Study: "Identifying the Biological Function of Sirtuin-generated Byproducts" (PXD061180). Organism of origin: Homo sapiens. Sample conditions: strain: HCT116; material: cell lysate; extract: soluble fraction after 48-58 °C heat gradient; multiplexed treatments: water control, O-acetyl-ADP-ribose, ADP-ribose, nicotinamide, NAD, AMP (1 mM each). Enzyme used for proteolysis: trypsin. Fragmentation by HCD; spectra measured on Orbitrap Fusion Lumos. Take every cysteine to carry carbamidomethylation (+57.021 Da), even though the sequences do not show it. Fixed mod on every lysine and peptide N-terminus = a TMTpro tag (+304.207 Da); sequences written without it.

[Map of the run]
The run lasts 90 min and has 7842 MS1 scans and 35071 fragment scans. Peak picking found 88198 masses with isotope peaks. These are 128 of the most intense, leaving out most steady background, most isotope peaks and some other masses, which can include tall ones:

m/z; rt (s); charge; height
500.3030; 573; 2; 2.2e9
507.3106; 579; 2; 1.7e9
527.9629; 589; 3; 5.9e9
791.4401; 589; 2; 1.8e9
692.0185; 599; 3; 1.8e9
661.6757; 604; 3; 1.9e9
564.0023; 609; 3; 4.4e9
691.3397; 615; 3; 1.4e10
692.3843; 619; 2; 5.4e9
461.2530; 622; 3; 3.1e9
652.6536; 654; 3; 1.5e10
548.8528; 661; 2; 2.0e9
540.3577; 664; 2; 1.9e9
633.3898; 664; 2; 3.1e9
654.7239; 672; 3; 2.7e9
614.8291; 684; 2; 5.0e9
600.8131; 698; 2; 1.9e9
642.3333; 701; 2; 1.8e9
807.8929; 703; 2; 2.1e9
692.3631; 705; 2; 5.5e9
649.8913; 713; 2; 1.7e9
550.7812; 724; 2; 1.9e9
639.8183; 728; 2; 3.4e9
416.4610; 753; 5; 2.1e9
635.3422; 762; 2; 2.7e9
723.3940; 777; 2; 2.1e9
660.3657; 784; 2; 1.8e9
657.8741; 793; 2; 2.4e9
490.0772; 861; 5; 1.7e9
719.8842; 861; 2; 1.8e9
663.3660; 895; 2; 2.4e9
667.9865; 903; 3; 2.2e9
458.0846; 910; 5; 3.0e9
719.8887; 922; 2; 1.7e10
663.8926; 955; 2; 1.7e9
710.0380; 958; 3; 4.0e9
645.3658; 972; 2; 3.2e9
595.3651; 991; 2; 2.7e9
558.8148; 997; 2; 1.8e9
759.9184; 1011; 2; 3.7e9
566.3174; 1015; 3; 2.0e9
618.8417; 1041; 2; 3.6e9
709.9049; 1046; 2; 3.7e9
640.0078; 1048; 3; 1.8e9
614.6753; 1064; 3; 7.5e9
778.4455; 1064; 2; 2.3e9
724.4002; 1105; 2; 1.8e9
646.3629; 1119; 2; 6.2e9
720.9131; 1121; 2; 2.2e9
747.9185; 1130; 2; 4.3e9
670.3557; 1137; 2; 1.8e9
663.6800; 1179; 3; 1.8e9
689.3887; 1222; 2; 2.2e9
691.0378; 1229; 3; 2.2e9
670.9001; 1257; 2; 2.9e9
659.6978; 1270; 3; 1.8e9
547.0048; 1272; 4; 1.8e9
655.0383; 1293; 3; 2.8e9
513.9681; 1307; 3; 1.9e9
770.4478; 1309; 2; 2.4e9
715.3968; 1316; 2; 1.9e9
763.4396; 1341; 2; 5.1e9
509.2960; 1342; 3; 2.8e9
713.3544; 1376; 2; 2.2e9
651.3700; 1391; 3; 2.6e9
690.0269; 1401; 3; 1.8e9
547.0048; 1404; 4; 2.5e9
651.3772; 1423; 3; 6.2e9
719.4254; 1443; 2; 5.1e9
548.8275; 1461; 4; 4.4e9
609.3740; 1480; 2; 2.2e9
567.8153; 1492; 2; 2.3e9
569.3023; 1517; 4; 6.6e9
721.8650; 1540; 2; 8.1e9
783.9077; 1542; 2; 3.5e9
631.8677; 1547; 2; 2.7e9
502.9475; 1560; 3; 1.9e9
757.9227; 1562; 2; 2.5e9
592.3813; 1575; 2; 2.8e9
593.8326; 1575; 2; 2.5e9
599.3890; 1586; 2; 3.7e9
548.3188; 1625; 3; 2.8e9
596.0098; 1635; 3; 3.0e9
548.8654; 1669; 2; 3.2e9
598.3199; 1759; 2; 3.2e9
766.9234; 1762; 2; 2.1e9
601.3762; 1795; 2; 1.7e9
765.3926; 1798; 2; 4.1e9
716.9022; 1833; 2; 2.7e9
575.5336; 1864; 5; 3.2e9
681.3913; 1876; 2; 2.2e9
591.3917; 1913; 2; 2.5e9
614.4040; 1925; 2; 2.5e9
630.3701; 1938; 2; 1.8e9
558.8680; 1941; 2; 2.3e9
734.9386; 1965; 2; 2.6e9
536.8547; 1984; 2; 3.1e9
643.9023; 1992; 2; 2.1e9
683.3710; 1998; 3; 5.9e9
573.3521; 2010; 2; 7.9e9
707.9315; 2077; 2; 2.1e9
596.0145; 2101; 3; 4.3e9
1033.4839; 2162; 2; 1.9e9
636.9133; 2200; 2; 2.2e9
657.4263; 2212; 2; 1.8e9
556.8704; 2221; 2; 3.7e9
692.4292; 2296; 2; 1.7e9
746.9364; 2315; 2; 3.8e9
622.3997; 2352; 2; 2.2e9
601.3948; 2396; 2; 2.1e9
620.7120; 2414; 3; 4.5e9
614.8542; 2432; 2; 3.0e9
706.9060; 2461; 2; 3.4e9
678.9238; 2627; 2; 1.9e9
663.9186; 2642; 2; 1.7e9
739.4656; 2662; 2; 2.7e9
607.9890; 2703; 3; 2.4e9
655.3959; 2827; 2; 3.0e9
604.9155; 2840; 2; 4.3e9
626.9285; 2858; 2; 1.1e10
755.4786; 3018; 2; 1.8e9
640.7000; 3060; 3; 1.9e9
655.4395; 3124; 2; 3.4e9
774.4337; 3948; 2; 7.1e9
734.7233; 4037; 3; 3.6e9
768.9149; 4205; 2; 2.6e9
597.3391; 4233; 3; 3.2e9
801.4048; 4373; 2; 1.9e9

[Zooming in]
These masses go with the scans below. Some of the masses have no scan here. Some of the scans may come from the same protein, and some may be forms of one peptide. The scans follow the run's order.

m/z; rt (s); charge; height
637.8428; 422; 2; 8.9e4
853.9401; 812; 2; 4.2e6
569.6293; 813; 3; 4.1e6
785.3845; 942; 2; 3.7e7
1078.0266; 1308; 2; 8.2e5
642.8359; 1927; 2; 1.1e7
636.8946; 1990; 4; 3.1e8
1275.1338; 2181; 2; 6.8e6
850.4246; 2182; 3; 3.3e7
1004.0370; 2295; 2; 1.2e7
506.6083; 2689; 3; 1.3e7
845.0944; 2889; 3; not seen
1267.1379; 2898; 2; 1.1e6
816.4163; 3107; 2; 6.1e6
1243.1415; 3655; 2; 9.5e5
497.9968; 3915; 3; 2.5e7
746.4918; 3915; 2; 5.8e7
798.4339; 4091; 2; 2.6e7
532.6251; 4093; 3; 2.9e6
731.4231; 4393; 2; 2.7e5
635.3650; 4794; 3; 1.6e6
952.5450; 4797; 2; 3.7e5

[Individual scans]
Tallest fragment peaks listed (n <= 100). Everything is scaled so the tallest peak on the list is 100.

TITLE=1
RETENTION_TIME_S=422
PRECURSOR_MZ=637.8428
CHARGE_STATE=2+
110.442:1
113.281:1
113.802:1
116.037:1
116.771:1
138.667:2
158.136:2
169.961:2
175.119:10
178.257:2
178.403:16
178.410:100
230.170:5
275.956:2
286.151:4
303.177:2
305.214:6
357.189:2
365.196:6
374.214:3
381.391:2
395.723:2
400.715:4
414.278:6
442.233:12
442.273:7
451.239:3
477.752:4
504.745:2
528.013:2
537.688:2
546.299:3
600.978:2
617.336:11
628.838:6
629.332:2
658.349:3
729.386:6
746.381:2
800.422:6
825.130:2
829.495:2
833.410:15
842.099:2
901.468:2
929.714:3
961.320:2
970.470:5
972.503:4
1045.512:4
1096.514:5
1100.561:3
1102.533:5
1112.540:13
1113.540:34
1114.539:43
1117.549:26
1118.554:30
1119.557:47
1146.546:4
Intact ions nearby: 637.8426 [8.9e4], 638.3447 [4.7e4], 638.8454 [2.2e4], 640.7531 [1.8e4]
Sequence: HSEAATAQR
P(correct): 99%
Protein: Heterogeneous nuclear ribonucleoprotein D0 (HNRNPD, Q14103)
Peak identities: 175.119 y1, 286.151 y2-NH3, 303.177 y2, 305.214 intact tag, 357.189 y3-NH3, 365.196 b4++, 374.214 y3, 400.715 b5++, 414.278 a1, 442.233 b6-H2O++, 442.273 b1, 451.239 b6++, 477.752 b7-H2O++, 546.299 y5, 617.336 y6, 628.838 parent-H2O++, 629.332 parent-NH3++, 658.349 b3, 729.386 b4, 746.381 y7, 800.422 b5, 833.410 y8, 901.468 b6, 972.503 b7, 1100.561 b8

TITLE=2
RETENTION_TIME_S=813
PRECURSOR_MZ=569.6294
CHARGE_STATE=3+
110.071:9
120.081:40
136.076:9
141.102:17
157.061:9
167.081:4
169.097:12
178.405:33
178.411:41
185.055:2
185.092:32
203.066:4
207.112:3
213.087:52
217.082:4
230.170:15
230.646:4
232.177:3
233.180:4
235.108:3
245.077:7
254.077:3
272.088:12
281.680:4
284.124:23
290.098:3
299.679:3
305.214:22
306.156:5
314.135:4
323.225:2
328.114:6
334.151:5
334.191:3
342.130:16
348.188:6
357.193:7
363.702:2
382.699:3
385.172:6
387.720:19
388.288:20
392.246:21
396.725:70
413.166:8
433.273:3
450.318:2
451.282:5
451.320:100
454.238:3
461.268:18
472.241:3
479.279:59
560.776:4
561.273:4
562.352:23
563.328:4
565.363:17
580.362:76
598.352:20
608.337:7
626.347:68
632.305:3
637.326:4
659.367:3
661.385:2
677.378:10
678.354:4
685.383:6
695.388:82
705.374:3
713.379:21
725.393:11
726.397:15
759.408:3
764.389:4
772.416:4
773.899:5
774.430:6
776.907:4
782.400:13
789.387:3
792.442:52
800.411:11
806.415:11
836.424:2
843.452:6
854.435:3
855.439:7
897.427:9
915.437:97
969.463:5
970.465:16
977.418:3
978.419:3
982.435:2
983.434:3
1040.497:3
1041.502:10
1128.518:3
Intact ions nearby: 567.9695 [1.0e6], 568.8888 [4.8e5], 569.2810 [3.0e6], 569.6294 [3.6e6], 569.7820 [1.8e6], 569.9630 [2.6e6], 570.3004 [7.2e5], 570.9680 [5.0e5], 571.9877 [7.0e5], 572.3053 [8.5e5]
Sequence: SSFSSDPDEK
P(correct): 99%
Protein: Proliferation marker protein Ki-67 (MKI67, P46013)
Peak identities: 120.081 imm(F), 185.055 internal-SD-H2O, 185.092 internal-DP-CO, 203.066 internal-SD, 207.112 internal-SF-CO, 213.087 internal-DP, 217.082 internal-DE-CO, 235.108 internal-SF, 245.077 internal-DE, 272.088 internal-SSD-H2O, 281.680 y2-H2O++, 290.098 internal-SSD, 305.214 intact tag, 328.114 internal-DPD, 342.130 internal-PDE, 387.720 y4-H2O++, 392.246 b1, 396.725 y4++, 451.282 a2, 451.320 y1, 454.238 y5++, 461.268 b2-H2O, 479.279 b2, 562.352 y2-H2O, 580.362 y2, 598.352 a3, 608.337 b3-H2O, 626.347 b3, 677.378 y3-H2O, 685.383 a4, 695.388 y3, 713.379 b4, 772.416 a5, 774.430 y4-H2O, 782.400 b5-H2O, 792.442 y4, 800.411 b5, 897.427 b6-H2O, 915.437 b6

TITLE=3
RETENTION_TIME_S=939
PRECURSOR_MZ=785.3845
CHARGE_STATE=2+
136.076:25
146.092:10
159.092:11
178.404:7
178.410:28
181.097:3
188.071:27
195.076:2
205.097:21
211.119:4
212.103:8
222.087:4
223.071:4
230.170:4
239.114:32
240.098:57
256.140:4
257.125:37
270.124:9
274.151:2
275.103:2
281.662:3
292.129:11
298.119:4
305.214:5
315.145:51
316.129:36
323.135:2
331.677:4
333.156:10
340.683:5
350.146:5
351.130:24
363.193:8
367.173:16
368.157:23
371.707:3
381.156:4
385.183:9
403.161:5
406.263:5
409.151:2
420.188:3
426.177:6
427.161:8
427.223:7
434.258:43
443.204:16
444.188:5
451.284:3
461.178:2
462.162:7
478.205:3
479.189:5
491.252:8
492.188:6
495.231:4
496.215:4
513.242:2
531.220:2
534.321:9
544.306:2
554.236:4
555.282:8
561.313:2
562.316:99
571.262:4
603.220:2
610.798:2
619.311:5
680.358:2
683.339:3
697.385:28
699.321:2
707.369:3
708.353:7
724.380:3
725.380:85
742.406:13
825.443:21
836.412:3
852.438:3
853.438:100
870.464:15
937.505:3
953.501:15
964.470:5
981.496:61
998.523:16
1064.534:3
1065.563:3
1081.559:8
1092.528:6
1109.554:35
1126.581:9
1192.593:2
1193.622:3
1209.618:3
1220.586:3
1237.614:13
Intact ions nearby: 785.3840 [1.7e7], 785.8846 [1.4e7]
Sequence: EQYQQQQQW
P(correct): 99%
Protein: Heterogeneous nuclear ribonucleoprotein D0 (HNRNPD, Q14103)
Peak identities: 136.076 imm(Y), 159.092 imm(W), 205.097 y1, 257.125 internal-QQ, 292.129 internal-QY, 305.214 intact tag, 315.145 y2-H2O, 316.129 y2-NH3, 333.156 y2, 385.183 internal-QQQ, 406.263 a1, 420.188 internal-QYQ, 434.258 b1, 443.204 y3-H2O, 444.188 y3-NH3, 513.242 internal-QQQQ, 534.321 a2, 544.306 b2-H2O, 562.316 b2, 571.262 y4-H2O, 697.385 a3, 707.369 b3-H2O, 708.353 b3-NH3, 725.380 b3, 825.443 a4, 836.412 b4-NH3, 853.438 b4, 953.501 a5, 964.470 b5-NH3, 981.496 b5, 1081.559 a6, 1092.528 b6-NH3, 1109.554 b6, 1209.618 a7, 1220.586 b7-NH3, 1237.614 b7

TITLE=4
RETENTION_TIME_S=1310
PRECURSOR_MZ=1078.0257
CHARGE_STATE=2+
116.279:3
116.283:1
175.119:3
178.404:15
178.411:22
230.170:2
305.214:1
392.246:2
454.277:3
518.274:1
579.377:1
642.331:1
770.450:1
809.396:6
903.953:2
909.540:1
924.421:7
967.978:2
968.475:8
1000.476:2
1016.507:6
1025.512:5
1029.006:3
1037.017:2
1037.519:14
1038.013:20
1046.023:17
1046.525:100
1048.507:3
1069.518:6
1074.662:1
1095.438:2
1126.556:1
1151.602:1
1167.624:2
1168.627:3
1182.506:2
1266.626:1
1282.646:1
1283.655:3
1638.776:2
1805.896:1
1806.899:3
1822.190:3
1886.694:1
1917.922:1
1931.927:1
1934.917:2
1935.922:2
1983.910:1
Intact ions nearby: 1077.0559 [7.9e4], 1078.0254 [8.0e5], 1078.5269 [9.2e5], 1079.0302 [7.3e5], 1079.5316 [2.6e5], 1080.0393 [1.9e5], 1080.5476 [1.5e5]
Sequence: SSSQDDEEWLRPVM(ox)R
P(correct): 85%
Protein: SWI/SNF complex subunit SMARCC1 (SMARCC1, Q92922)
Peak identities: 175.119 y1, 305.214 intact tag, 392.246 b1, 454.277 y4-CH4SO, 518.274 y4, 809.396 b5, 909.540 y7-CH4SO, 924.421 b6, 1046.023 parent-CH4SO++, 1069.518 parent-NH3++, 1167.624 y9-CH4SO, 1182.506 b8, 1282.646 y10-CH4SO

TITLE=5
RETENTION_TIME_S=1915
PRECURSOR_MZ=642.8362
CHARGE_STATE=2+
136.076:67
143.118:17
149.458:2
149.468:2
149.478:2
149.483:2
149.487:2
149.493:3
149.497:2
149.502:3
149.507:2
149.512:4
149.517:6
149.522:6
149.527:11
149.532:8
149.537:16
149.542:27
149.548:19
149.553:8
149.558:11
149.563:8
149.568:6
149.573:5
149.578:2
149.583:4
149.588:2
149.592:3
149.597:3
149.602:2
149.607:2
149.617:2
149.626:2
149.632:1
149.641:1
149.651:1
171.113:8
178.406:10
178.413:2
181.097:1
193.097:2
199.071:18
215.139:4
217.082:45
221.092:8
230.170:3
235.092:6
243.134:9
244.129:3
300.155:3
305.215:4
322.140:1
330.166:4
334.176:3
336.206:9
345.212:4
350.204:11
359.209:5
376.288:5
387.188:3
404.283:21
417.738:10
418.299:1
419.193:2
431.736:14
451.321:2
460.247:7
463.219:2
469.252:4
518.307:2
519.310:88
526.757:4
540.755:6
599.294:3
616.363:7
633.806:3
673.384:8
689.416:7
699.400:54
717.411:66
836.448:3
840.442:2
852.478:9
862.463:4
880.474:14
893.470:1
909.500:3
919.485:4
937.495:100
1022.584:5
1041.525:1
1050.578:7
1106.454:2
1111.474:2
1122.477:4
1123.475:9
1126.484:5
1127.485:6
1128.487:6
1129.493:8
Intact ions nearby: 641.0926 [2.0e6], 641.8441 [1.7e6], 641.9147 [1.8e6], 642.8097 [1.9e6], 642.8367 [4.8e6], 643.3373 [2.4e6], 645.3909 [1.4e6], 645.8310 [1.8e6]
Sequence: VDPTYGLES
P(correct): 99%
Protein: SWI/SNF complex subunit SMARCC1 (SMARCC1, Q92922)
Peak identities: 136.076 imm(Y), 143.118 internal-GL-CO, 171.113 internal-GL, 193.097 internal-YG-CO, 215.139 internal-LE-CO, 217.082 y2-H2O, 221.092 internal-YG, 235.092 y2, 243.134 internal-LE, 300.155 internal-GLE, 305.215 intact tag, 322.140 internal-TYG, 330.166 y3-H2O, 334.176 internal-YGL, 376.288 a1, 387.188 y4-H2O, 404.283 b1, 419.193 internal-PTYG, 463.219 internal-YGLE, 519.310 b2, 616.363 b3, 689.416 a4, 699.400 b4-H2O, 717.411 b4, 852.478 a5, 862.463 b5-H2O, 880.474 b5, 909.500 a6, 919.485 b6-H2O, 937.495 b6, 1022.584 a7, 1050.578 b7

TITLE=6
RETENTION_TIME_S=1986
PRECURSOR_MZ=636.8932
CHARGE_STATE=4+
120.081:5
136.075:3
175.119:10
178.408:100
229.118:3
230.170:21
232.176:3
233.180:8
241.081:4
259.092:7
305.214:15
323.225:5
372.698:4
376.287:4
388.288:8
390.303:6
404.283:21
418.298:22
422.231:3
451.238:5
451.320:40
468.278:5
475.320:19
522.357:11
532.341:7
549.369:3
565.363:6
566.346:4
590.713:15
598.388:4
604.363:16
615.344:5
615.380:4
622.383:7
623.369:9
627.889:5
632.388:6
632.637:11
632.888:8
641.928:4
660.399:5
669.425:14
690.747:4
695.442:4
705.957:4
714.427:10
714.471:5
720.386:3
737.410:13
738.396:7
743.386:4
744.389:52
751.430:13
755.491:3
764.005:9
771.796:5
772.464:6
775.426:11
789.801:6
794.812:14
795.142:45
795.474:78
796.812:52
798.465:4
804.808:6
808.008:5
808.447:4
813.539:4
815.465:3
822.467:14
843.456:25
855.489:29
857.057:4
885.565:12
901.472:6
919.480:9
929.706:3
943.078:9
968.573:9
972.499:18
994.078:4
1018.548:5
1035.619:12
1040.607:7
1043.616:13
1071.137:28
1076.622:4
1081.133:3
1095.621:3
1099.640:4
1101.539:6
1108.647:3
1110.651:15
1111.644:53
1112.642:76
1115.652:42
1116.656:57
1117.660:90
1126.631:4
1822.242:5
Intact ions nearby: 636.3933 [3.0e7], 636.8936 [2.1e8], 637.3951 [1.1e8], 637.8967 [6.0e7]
Sequence: VAGQDGSVVQFKIKR
P(correct): 99%
Protein: Small ubiquitin-related modifier 3 (SUMO3, P55854) (or a close relative)
Peak identities: 120.081 imm(F), 175.119 y1, 305.214 intact tag, 376.287 a1, 404.283 b1, 475.320 b2, 532.341 b3, 590.713 y10+++, 632.388 parent-H2O++++, 632.637 parent-NH3++++, 632.888 parent-NH3++++ isotope, 641.928 y5-NH3++, 660.399 b4, 690.747 y13+++, 705.957 y6-NH3++, 714.427 y14+++, 714.471 y6++, 755.491 y7-NH3++, 764.005 y7++, 775.426 b5, 813.539 y8++, 857.057 y9++, 885.565 y10++, 901.472 b7-H2O, 919.480 b7, 943.078 y11++, 1018.548 b8, 1035.619 y13++, 1071.137 y14++

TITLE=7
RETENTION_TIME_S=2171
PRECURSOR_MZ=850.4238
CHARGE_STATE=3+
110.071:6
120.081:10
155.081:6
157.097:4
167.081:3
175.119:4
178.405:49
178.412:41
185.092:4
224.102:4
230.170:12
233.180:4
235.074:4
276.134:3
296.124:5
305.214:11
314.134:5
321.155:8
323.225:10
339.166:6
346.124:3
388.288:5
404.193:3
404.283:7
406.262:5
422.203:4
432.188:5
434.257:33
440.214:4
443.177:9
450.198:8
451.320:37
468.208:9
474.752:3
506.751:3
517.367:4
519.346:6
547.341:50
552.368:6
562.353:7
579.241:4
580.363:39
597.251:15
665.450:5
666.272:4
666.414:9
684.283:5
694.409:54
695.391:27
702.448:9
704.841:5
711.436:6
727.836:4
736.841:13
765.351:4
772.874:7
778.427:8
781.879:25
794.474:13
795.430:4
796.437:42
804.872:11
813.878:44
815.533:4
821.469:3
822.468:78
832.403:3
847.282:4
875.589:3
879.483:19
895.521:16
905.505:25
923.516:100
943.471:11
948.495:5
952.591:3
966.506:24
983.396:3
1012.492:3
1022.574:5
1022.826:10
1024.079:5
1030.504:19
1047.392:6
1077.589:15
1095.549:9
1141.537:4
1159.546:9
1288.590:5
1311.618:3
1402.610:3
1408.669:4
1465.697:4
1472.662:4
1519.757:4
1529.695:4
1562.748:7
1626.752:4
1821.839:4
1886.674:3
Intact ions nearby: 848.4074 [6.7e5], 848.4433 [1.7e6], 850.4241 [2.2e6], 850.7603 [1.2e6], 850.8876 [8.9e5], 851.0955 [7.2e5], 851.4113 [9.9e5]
Sequence: ELFQTPGPSEESM(ox)TDEK
P(correct): 99%
Protein: Proliferation marker protein Ki-67 (MKI67, P46013)
Peak identities: 120.081 imm(F), 155.081 internal-PG, 157.097 internal-PS-CO, 167.081 internal-PS-H2O, 185.092 internal-PS, 235.074 internal-SM(ox), 276.134 internal-FQ, 296.124 internal-PSE-H2O, 305.214 intact tag, 314.134 internal-PSE, 339.166 internal-PGPS, 346.124 internal-SEE, 406.262 a1, 434.257 b1, 443.177 internal-PSEE, 451.320 y1, 468.208 internal-PGPSE, 506.751 y6-H2O++, 519.346 a2, 547.341 b2, 562.353 y2-H2O, 580.363 y2, 597.251 internal-PGPSEE, 666.414 a3, 694.409 b3, 695.391 y3, 704.841 y10-CH4SO++, 727.836 y10-H2O++, 736.841 y10++, 765.351 y11++, 778.427 y4-H2O, 781.879 y12-CH4SO++, 794.474 a4, 796.437 y4, 804.872 y12-H2O++, 813.878 y12++, 822.468 b4, 895.521 a5, 905.505 b5-H2O, 923.516 b5, 943.471 y5, 966.506 y6-CH4SO, 1012.492 y6-H2O, 1030.504 y6, 1077.589 b7, 1095.549 y7-CH4SO, 1141.537 y7-H2O, 1159.546 y7, 1288.590 y8, 1311.618 y9-CH4SO, 1408.669 y10-CH4SO, 1465.697 y11-CH4SO, 1472.662 y10, 1519.757 b11, 1529.695 y11, 1562.748 y12-CH4SO, 1626.752 y12

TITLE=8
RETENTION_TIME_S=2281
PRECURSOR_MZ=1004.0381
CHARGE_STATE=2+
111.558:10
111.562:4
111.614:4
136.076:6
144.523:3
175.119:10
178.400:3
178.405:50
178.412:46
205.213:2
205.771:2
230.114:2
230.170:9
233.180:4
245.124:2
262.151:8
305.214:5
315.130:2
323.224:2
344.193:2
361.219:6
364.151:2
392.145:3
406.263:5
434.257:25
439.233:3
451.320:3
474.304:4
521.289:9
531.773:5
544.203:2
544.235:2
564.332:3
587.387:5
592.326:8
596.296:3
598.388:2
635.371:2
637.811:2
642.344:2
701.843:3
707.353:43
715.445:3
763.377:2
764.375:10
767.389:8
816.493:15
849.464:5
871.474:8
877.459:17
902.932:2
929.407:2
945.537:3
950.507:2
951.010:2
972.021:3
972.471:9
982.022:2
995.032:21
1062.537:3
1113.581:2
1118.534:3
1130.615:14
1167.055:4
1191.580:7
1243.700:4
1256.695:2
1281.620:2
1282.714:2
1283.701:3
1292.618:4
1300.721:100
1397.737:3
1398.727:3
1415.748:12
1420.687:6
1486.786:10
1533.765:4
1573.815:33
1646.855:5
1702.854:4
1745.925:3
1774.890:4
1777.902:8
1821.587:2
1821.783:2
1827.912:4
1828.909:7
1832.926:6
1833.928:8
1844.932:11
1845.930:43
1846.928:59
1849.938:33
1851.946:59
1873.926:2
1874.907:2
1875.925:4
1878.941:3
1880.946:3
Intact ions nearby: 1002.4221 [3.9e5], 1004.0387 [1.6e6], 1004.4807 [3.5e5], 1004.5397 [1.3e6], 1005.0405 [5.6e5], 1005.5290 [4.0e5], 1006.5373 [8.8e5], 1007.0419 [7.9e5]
Sequence: ESADGLQGETQLLVSR
P(correct): 99%
Protein: Proliferation marker protein Ki-67 (MKI67, P46013)
Peak identities: 175.119 y1, 230.114 internal-TQ, 245.124 y2-NH3, 262.151 y2, 305.214 intact tag, 315.130 internal-QGE, 344.193 y3-NH3, 361.219 y3, 406.263 a1, 434.257 b1, 474.304 y4, 521.289 b2, 564.332 a3, 587.387 y5, 592.326 b3, 707.353 b4, 715.445 y6, 764.375 b5, 816.493 y7, 849.464 a6, 877.459 b6, 945.537 y8, 995.032 parent-H2O++, 1062.537 b8, 1113.581 y10-NH3, 1130.615 y10, 1191.580 b9, 1243.700 y11, 1282.714 y12-H2O, 1283.701 y12-NH3, 1292.618 b10, 1300.721 y12, 1397.737 y13-H2O, 1398.727 y13-NH3, 1415.748 y13, 1420.687 b11, 1486.786 y14, 1533.765 b12, 1573.815 y15, 1646.855 b13, 1745.925 b14

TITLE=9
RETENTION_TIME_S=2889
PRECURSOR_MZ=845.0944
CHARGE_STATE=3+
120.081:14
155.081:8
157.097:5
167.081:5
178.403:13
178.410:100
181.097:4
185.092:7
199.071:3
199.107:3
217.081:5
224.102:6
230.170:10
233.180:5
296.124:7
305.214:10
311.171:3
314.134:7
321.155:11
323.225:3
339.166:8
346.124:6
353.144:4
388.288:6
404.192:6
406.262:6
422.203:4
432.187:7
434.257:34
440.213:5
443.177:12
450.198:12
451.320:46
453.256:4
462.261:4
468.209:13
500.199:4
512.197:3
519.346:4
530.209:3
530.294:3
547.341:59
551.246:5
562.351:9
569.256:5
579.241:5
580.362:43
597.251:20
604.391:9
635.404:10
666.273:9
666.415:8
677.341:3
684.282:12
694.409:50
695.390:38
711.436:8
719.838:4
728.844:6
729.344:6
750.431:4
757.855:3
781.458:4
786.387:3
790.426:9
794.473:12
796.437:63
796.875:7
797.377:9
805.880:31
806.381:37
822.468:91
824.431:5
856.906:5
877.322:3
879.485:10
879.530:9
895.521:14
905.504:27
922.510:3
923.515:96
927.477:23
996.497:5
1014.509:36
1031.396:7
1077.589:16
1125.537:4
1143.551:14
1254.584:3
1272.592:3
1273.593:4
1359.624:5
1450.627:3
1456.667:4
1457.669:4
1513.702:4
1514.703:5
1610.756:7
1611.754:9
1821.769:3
Relative to scan 7, this peptide measures about 15.99 Da lighter. Recurring here: that scan's b3, b4, b5, b7, y1, y2, y3 and y4. Shifted by that mass: scan 7's y5 to 927.477, y6 to 1014.509, y7 to 1143.551, y8 to 1272.592, y10 to 1456.667.
Sequence: ELFQTPGPSEESMTDEK
P(correct): 99%
Protein: Proliferation marker protein Ki-67 (MKI67, P46013)
Peak identities: 120.081 imm(F), 155.081 internal-PG, 157.097 internal-PS-CO, 167.081 internal-PS-H2O, 181.097 internal-TP-H2O, 185.092 internal-PS, 199.071 internal-SE-H2O, 199.107 internal-TP, 217.081 internal-SE, 296.124 internal-PSE-H2O, 305.214 intact tag, 314.134 internal-PSE, 339.166 internal-PGPS, 346.124 internal-SEE, 406.262 a1, 434.257 b1, 443.177 internal-PSEE, 451.320 y1, 468.209 internal-PGPSE, 519.346 a2, 530.209 internal-PSEES, 547.341 b2, 562.351 y2-H2O, 580.362 y2, 597.251 internal-PGPSEE, 666.415 a3, 694.409 b3, 695.390 y3, 719.838 y10-H2O++, 728.844 y10++, 729.344 y10++ isotope, 794.473 a4, 796.437 y4, 796.875 y12-H2O++, 797.377 y12-H2O++ isotope, 805.880 y12++, 806.381 y12++ isotope, 822.468 b4, 895.521 a5, 905.504 b5-H2O, 923.515 b5, 927.477 y5, 996.497 y6-H2O, 1014.509 y6, 1077.589 b7, 1125.537 y7-H2O, 1143.551 y7, 1254.584 y8-H2O, 1272.592 y8, 1273.593 y8 isotope, 1359.624 y9, 1456.667 y10, 1457.669 y10 isotope, 1513.702 y11, 1514.703 y11 isotope, 1610.756 y12, 1611.754 y12 isotope

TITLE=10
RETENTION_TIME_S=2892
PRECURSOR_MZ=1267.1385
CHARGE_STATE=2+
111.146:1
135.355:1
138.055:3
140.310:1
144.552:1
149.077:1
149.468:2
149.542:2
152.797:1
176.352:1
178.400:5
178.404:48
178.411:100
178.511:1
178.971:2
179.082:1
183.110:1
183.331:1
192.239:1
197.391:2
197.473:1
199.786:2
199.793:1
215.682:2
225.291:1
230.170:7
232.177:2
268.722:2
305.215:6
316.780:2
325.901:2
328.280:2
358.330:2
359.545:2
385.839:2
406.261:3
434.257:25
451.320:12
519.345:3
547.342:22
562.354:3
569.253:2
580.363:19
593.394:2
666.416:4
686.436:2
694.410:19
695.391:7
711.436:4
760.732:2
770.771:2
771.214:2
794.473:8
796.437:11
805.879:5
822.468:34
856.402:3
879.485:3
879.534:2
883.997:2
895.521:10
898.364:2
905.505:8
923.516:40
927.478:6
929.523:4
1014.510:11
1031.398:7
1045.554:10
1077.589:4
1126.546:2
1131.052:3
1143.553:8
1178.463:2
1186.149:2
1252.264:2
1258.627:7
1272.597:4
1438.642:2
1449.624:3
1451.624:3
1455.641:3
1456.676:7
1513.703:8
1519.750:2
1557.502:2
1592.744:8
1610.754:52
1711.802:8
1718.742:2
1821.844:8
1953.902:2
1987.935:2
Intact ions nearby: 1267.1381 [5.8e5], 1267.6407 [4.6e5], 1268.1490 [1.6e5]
The same neutral mass as scan 9, in a different charge state and at about the same time. The peaks in common include that scan's y5, y6, y7, y8, y10, y11, y12 and y12++.
Sequence: ELFQTPGPSEESMTDEK
P(correct): 99%
Protein: Proliferation marker protein Ki-67 (MKI67, P46013)
Peak identities: 305.215 intact tag, 406.261 a1, 434.257 b1, 451.320 y1, 519.345 a2, 547.342 b2, 562.354 y2-H2O, 580.363 y2, 666.416 a3, 694.410 b3, 695.391 y3, 794.473 a4, 796.437 y4, 805.879 y12++, 822.468 b4, 856.402 y13++, 895.521 a5, 905.505 b5-H2O, 923.516 b5, 927.478 y5, 1014.510 y6, 1077.589 b7, 1143.553 y7, 1258.627 parent-NH3++, 1272.597 y8, 1456.676 y10, 1513.703 y11, 1519.750 b11, 1592.744 y12-H2O, 1610.754 y12, 1711.802 y13, 1821.844 b14-NH3, 1953.902 b15

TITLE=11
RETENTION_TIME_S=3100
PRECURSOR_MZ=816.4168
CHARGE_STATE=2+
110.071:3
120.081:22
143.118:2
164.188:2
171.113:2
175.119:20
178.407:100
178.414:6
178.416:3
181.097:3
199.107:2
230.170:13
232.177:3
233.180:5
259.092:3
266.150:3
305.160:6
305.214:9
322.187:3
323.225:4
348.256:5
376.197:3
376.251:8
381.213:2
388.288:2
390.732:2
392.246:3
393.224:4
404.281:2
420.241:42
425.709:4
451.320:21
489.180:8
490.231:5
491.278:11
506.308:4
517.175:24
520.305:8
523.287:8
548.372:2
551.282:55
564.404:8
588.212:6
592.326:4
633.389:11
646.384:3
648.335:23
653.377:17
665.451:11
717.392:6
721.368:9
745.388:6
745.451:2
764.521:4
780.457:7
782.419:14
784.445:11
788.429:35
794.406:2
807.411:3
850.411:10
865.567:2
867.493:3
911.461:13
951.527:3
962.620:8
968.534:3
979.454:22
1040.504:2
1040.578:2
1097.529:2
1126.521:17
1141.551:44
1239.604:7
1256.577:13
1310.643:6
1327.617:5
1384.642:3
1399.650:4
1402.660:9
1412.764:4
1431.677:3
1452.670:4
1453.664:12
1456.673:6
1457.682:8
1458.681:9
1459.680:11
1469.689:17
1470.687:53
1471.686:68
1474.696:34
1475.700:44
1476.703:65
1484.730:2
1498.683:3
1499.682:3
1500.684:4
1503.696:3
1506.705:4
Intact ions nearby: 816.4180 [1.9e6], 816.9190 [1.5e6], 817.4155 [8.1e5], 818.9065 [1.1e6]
Sequence: ADTEEEFLAFR
P(correct): 99%
Protein: Proliferation marker protein Ki-67 (MKI67, P46013)
Peak identities: 120.081 imm(F), 175.119 y1, 305.160 y2-NH3, 305.214 intact tag, 322.187 y2, 348.256 a1, 376.197 y3-NH3, 376.251 b1, 393.224 y3, 489.180 internal-TEEE, 491.278 b2, 506.308 y4, 592.326 b3, 653.377 y5, 721.368 b4, 782.419 y6, 807.411 parent-H2O++, 850.411 b5, 911.461 y7, 979.454 b6, 1040.504 y8, 1126.521 b7, 1141.551 y9, 1239.604 b8, 1256.577 y10, 1310.643 b9

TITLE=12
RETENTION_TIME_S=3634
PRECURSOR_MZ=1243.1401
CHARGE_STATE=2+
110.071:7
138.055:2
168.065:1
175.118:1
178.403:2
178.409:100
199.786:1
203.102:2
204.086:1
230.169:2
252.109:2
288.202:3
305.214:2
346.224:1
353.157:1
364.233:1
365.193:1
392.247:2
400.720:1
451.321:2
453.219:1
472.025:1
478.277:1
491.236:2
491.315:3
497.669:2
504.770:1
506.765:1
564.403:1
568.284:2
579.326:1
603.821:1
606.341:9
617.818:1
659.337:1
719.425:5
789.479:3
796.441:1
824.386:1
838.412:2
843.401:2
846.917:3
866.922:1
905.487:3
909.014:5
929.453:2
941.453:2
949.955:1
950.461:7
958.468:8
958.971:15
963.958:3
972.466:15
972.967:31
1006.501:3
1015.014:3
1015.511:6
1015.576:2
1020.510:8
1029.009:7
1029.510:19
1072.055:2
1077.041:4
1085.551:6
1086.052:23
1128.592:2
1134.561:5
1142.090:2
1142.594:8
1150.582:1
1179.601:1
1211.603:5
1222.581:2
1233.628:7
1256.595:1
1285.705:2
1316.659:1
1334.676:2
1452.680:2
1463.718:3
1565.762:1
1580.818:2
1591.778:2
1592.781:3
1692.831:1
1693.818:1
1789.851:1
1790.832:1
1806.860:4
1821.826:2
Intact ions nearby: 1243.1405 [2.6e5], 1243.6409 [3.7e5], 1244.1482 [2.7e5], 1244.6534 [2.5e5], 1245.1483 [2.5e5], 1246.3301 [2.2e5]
Sequence: SVDLGEDNVTEQTNHIIIPS
P(correct): 99%
Protein: SWI/SNF complex subunit SMARCC1 (SMARCC1, Q92922)
Peak identities: 110.071 imm(H), 203.102 y2, 305.214 intact tag, 353.157 internal-TNH, 364.233 internal-HII, 365.193 internal-NHI, 392.247 b1, 478.277 internal-NHII, 491.315 b2, 606.341 b3, 719.425 b4, 905.487 b6, 963.958 b15-NH3++, 972.466 b15++, 972.967 b15++ isotope, 1020.510 b7, 1029.009 b16++, 1077.041 b17-NH3++, 1085.551 b17++, 1134.561 b8, 1142.090 b18++, 1233.628 b9, 1316.659 b10-H2O, 1334.676 b10, 1463.718 b11, 1591.778 b12, 1592.781 b12 isotope, 1692.831 b13, 1789.851 b14-NH3, 1806.860 b14

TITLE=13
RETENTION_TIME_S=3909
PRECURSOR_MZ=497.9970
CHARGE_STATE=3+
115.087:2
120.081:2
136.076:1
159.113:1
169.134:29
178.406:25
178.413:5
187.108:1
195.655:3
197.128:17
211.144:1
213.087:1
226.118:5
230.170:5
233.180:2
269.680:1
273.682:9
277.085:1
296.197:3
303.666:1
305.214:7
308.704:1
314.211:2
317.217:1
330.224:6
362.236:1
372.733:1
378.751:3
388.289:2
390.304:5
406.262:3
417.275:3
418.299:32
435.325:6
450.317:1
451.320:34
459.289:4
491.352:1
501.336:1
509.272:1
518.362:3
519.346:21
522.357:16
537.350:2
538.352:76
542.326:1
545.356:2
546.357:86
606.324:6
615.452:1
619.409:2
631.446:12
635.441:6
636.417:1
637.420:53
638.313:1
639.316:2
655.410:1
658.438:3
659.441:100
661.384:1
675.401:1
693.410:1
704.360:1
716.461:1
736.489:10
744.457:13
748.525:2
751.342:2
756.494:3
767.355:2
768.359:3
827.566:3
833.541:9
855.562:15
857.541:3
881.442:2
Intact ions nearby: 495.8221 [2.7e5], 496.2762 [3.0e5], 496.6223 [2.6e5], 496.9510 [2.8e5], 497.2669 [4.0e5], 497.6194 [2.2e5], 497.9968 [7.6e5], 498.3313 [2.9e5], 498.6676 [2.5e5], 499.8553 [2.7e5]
Sequence: IQLPVVSK
P(correct): 99%
Protein: Proliferation marker protein Ki-67 (MKI67, P46013)
Peak identities: 159.113 internal-VS-CO, 169.134 internal-PV-CO, 187.108 internal-VS, 197.128 internal-PV, 211.144 internal-LP, 269.680 y2++, 296.197 internal-PVV, 305.214 intact tag, 390.304 a1, 417.275 y5++, 418.299 b1, 451.320 y1, 518.362 a2, 538.352 y2, 546.357 b2, 619.409 y3-H2O, 631.446 a3, 637.420 y3, 659.441 b3, 736.489 y4, 756.494 b4, 827.566 a5, 833.541 y5, 855.562 b5

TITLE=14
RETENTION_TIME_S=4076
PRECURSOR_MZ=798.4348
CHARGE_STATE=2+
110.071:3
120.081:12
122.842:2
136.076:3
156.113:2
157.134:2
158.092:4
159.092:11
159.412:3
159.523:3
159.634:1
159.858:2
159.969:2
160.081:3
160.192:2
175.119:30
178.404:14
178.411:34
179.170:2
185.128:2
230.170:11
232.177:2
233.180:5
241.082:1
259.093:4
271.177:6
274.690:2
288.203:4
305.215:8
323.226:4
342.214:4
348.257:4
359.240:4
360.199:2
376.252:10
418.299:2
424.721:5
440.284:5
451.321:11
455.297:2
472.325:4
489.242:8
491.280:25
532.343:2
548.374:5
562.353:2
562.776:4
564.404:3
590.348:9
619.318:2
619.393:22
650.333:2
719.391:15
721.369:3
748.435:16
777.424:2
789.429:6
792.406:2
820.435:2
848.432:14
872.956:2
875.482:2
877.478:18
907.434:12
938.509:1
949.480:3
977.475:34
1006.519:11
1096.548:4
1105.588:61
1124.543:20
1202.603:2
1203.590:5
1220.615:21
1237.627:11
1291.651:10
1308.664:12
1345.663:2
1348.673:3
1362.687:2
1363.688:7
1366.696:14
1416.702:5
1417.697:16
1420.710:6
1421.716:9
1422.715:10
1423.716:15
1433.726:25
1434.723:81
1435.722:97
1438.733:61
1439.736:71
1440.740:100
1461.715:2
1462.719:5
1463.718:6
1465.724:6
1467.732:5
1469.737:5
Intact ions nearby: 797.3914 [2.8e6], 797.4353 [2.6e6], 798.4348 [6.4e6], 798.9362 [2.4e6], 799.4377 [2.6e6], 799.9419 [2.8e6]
Sequence: ADVEEEFLALR
P(correct): 99%
Protein: Proliferation marker protein Ki-67 (MKI67, P46013)
Peak identities: 120.081 imm(F), 158.092 y1-NH3, 175.119 y1, 271.177 y2-NH3, 288.203 y2, 305.215 intact tag, 342.214 y3-NH3, 348.257 a1, 359.240 y3, 376.252 b1, 455.297 y4-NH3, 472.325 y4, 491.280 b2, 562.353 a3, 590.348 b3, 619.393 y5, 719.391 b4, 748.435 y6, 789.429 parent-H2O++, 820.435 a5, 848.432 b5, 877.478 y7, 949.480 a6, 977.475 b6, 1006.519 y8, 1096.548 a7, 1105.588 y9, 1124.543 b7, 1202.603 y10-H2O, 1203.590 y10-NH3, 1220.615 y10, 1237.627 b8, 1308.664 b9

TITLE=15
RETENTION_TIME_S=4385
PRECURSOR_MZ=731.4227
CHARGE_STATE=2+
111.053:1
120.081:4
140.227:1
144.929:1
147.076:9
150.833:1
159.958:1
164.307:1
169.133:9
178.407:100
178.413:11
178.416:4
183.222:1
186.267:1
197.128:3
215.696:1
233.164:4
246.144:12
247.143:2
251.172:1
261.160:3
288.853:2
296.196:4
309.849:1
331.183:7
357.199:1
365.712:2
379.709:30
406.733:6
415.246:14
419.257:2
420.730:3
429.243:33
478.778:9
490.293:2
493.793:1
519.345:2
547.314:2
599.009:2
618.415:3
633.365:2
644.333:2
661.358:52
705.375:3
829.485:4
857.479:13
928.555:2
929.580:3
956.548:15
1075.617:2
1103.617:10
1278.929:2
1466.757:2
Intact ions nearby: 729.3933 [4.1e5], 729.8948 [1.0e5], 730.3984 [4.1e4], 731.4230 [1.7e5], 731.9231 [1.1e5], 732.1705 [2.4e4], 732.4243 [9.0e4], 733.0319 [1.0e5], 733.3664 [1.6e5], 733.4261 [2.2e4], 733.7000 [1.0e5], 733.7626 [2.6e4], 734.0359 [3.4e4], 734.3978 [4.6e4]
Sequence: NAGNPVVFIVQ
P(correct): 99%
Protein: InaD-like protein (PATJ, Q8NI35)
Peak identities: 120.081 imm(F), 147.076 y1, 246.144 y2, 296.196 internal-PVV, 419.257 b1, 490.293 b2, 547.314 b3, 633.365 a4, 644.333 b4-NH3, 661.358 b4, 829.485 a6, 857.479 b6, 928.555 a7, 956.548 b7, 1075.617 a8, 1103.617 b8

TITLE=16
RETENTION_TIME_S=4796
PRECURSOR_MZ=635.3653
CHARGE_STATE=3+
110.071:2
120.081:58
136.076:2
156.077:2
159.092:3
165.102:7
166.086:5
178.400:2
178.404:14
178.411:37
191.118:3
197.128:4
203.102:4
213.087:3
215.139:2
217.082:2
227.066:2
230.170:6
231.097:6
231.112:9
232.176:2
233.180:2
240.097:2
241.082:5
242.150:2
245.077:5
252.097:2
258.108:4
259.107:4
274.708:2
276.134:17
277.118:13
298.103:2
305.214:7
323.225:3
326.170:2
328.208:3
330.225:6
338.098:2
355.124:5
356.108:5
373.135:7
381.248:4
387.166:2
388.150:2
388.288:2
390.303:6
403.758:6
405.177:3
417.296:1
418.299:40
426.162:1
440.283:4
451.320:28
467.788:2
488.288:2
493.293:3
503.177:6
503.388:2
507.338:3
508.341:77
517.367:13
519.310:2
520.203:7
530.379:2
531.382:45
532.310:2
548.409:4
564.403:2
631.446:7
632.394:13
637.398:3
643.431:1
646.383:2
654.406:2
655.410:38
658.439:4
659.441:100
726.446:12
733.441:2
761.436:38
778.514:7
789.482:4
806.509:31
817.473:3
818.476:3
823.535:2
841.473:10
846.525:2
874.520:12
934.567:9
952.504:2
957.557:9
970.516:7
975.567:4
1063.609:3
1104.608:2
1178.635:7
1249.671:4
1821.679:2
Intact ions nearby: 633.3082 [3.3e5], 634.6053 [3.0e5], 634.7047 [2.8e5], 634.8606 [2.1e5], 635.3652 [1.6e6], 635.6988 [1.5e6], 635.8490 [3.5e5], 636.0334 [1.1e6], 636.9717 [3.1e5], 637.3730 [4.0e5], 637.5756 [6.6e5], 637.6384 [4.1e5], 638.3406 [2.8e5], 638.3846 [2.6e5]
Sequence: LLQFQEDAFGK
P(correct): 99%
Protein: SWI/SNF complex subunit SMARCC1 (SMARCC1, Q92922)
Peak identities: 120.081 imm(F), 217.082 internal-ED-CO, 227.066 internal-ED-H2O, 240.097 internal-QE-H2O, 242.150 internal-LQ, 245.077 internal-ED, 258.108 internal-QE, 276.134 internal-QF, 305.214 intact tag, 328.208 y3++, 355.124 internal-QED-H2O, 373.135 internal-QED, 387.166 internal-FQE-H2O, 390.303 a1, 405.177 internal-FQE, 418.299 b1, 451.320 y1, 503.388 a2, 508.341 y2, 520.203 internal-FQED, 531.382 b2, 631.446 a3, 637.398 y3-H2O, 655.410 y3, 659.441 b3, 726.446 y4, 778.514 a4, 789.482 b4-NH3, 806.509 b4, 841.473 y5, 934.567 b5, 952.504 y6-H2O, 970.516 y6, 1063.609 b6, 1178.635 b7, 1249.671 b8

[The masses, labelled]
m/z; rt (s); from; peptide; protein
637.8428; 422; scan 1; HSEAATAQR; HNRNPD
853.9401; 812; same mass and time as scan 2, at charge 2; SSFSSDPDEK; MKI67
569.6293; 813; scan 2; SSFSSDPDEK; MKI67
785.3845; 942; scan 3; EQYQQQQQW; HNRNPD
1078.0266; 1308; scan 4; SSSQDDEEWLRPVM(ox)R; SMARCC1
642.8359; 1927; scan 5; VDPTYGLES; SMARCC1
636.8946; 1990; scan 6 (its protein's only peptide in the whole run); VAGQDGSVVQFKIKR; SUMO3 (or a close relative) (rests on one peptide)
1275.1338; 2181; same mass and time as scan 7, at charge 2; ELFQTPGPSEESM(ox)TDEK; MKI67
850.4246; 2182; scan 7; ELFQTPGPSEESM(ox)TDEK; MKI67
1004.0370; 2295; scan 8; ESADGLQGETQLLVSR; MKI67
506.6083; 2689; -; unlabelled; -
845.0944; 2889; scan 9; ELFQTPGPSEESMTDEK; MKI67
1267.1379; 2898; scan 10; ELFQTPGPSEESMTDEK; MKI67
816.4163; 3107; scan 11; ADTEEEFLAFR; MKI67
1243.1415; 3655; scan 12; SVDLGEDNVTEQTNHIIIPS; SMARCC1
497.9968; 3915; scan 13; IQLPVVSK; MKI67
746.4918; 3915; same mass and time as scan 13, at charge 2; IQLPVVSK; MKI67
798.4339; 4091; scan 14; ADVEEEFLALR; MKI67
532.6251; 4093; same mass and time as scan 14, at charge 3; ADVEEEFLALR; MKI67
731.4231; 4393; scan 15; NAGNPVVFIVQ; PATJ
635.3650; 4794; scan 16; LLQFQEDAFGK; SMARCC1
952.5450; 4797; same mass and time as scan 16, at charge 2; LLQFQEDAFGK; SMARCC1

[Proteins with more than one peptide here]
- Scans 1 and 3: 2 peptides of Heterogeneous nuclear ribonucleoprotein D0 (HNRNPD, Q14103). These scans cover residues 86-94 and 261-269 of its 355 residues.
- Scans 2, 7, 8, 9, 10, 11, 13 and 14: 6 peptides of Proliferation marker protein Ki-67 (MKI67, P46013). These scans cover residues 39-46, 127-136, 275-290, 1107-1123, 1154-1164 and 1762-1772 of its 3256 residues.
- Scans 4, 5, 12 and 16: 4 peptides of SWI/SNF complex subunit SMARCC1 (SMARCC1, Q92922). These scans cover residues 84-94, 210-224, 434-453 and 751-759 of its 1105 residues.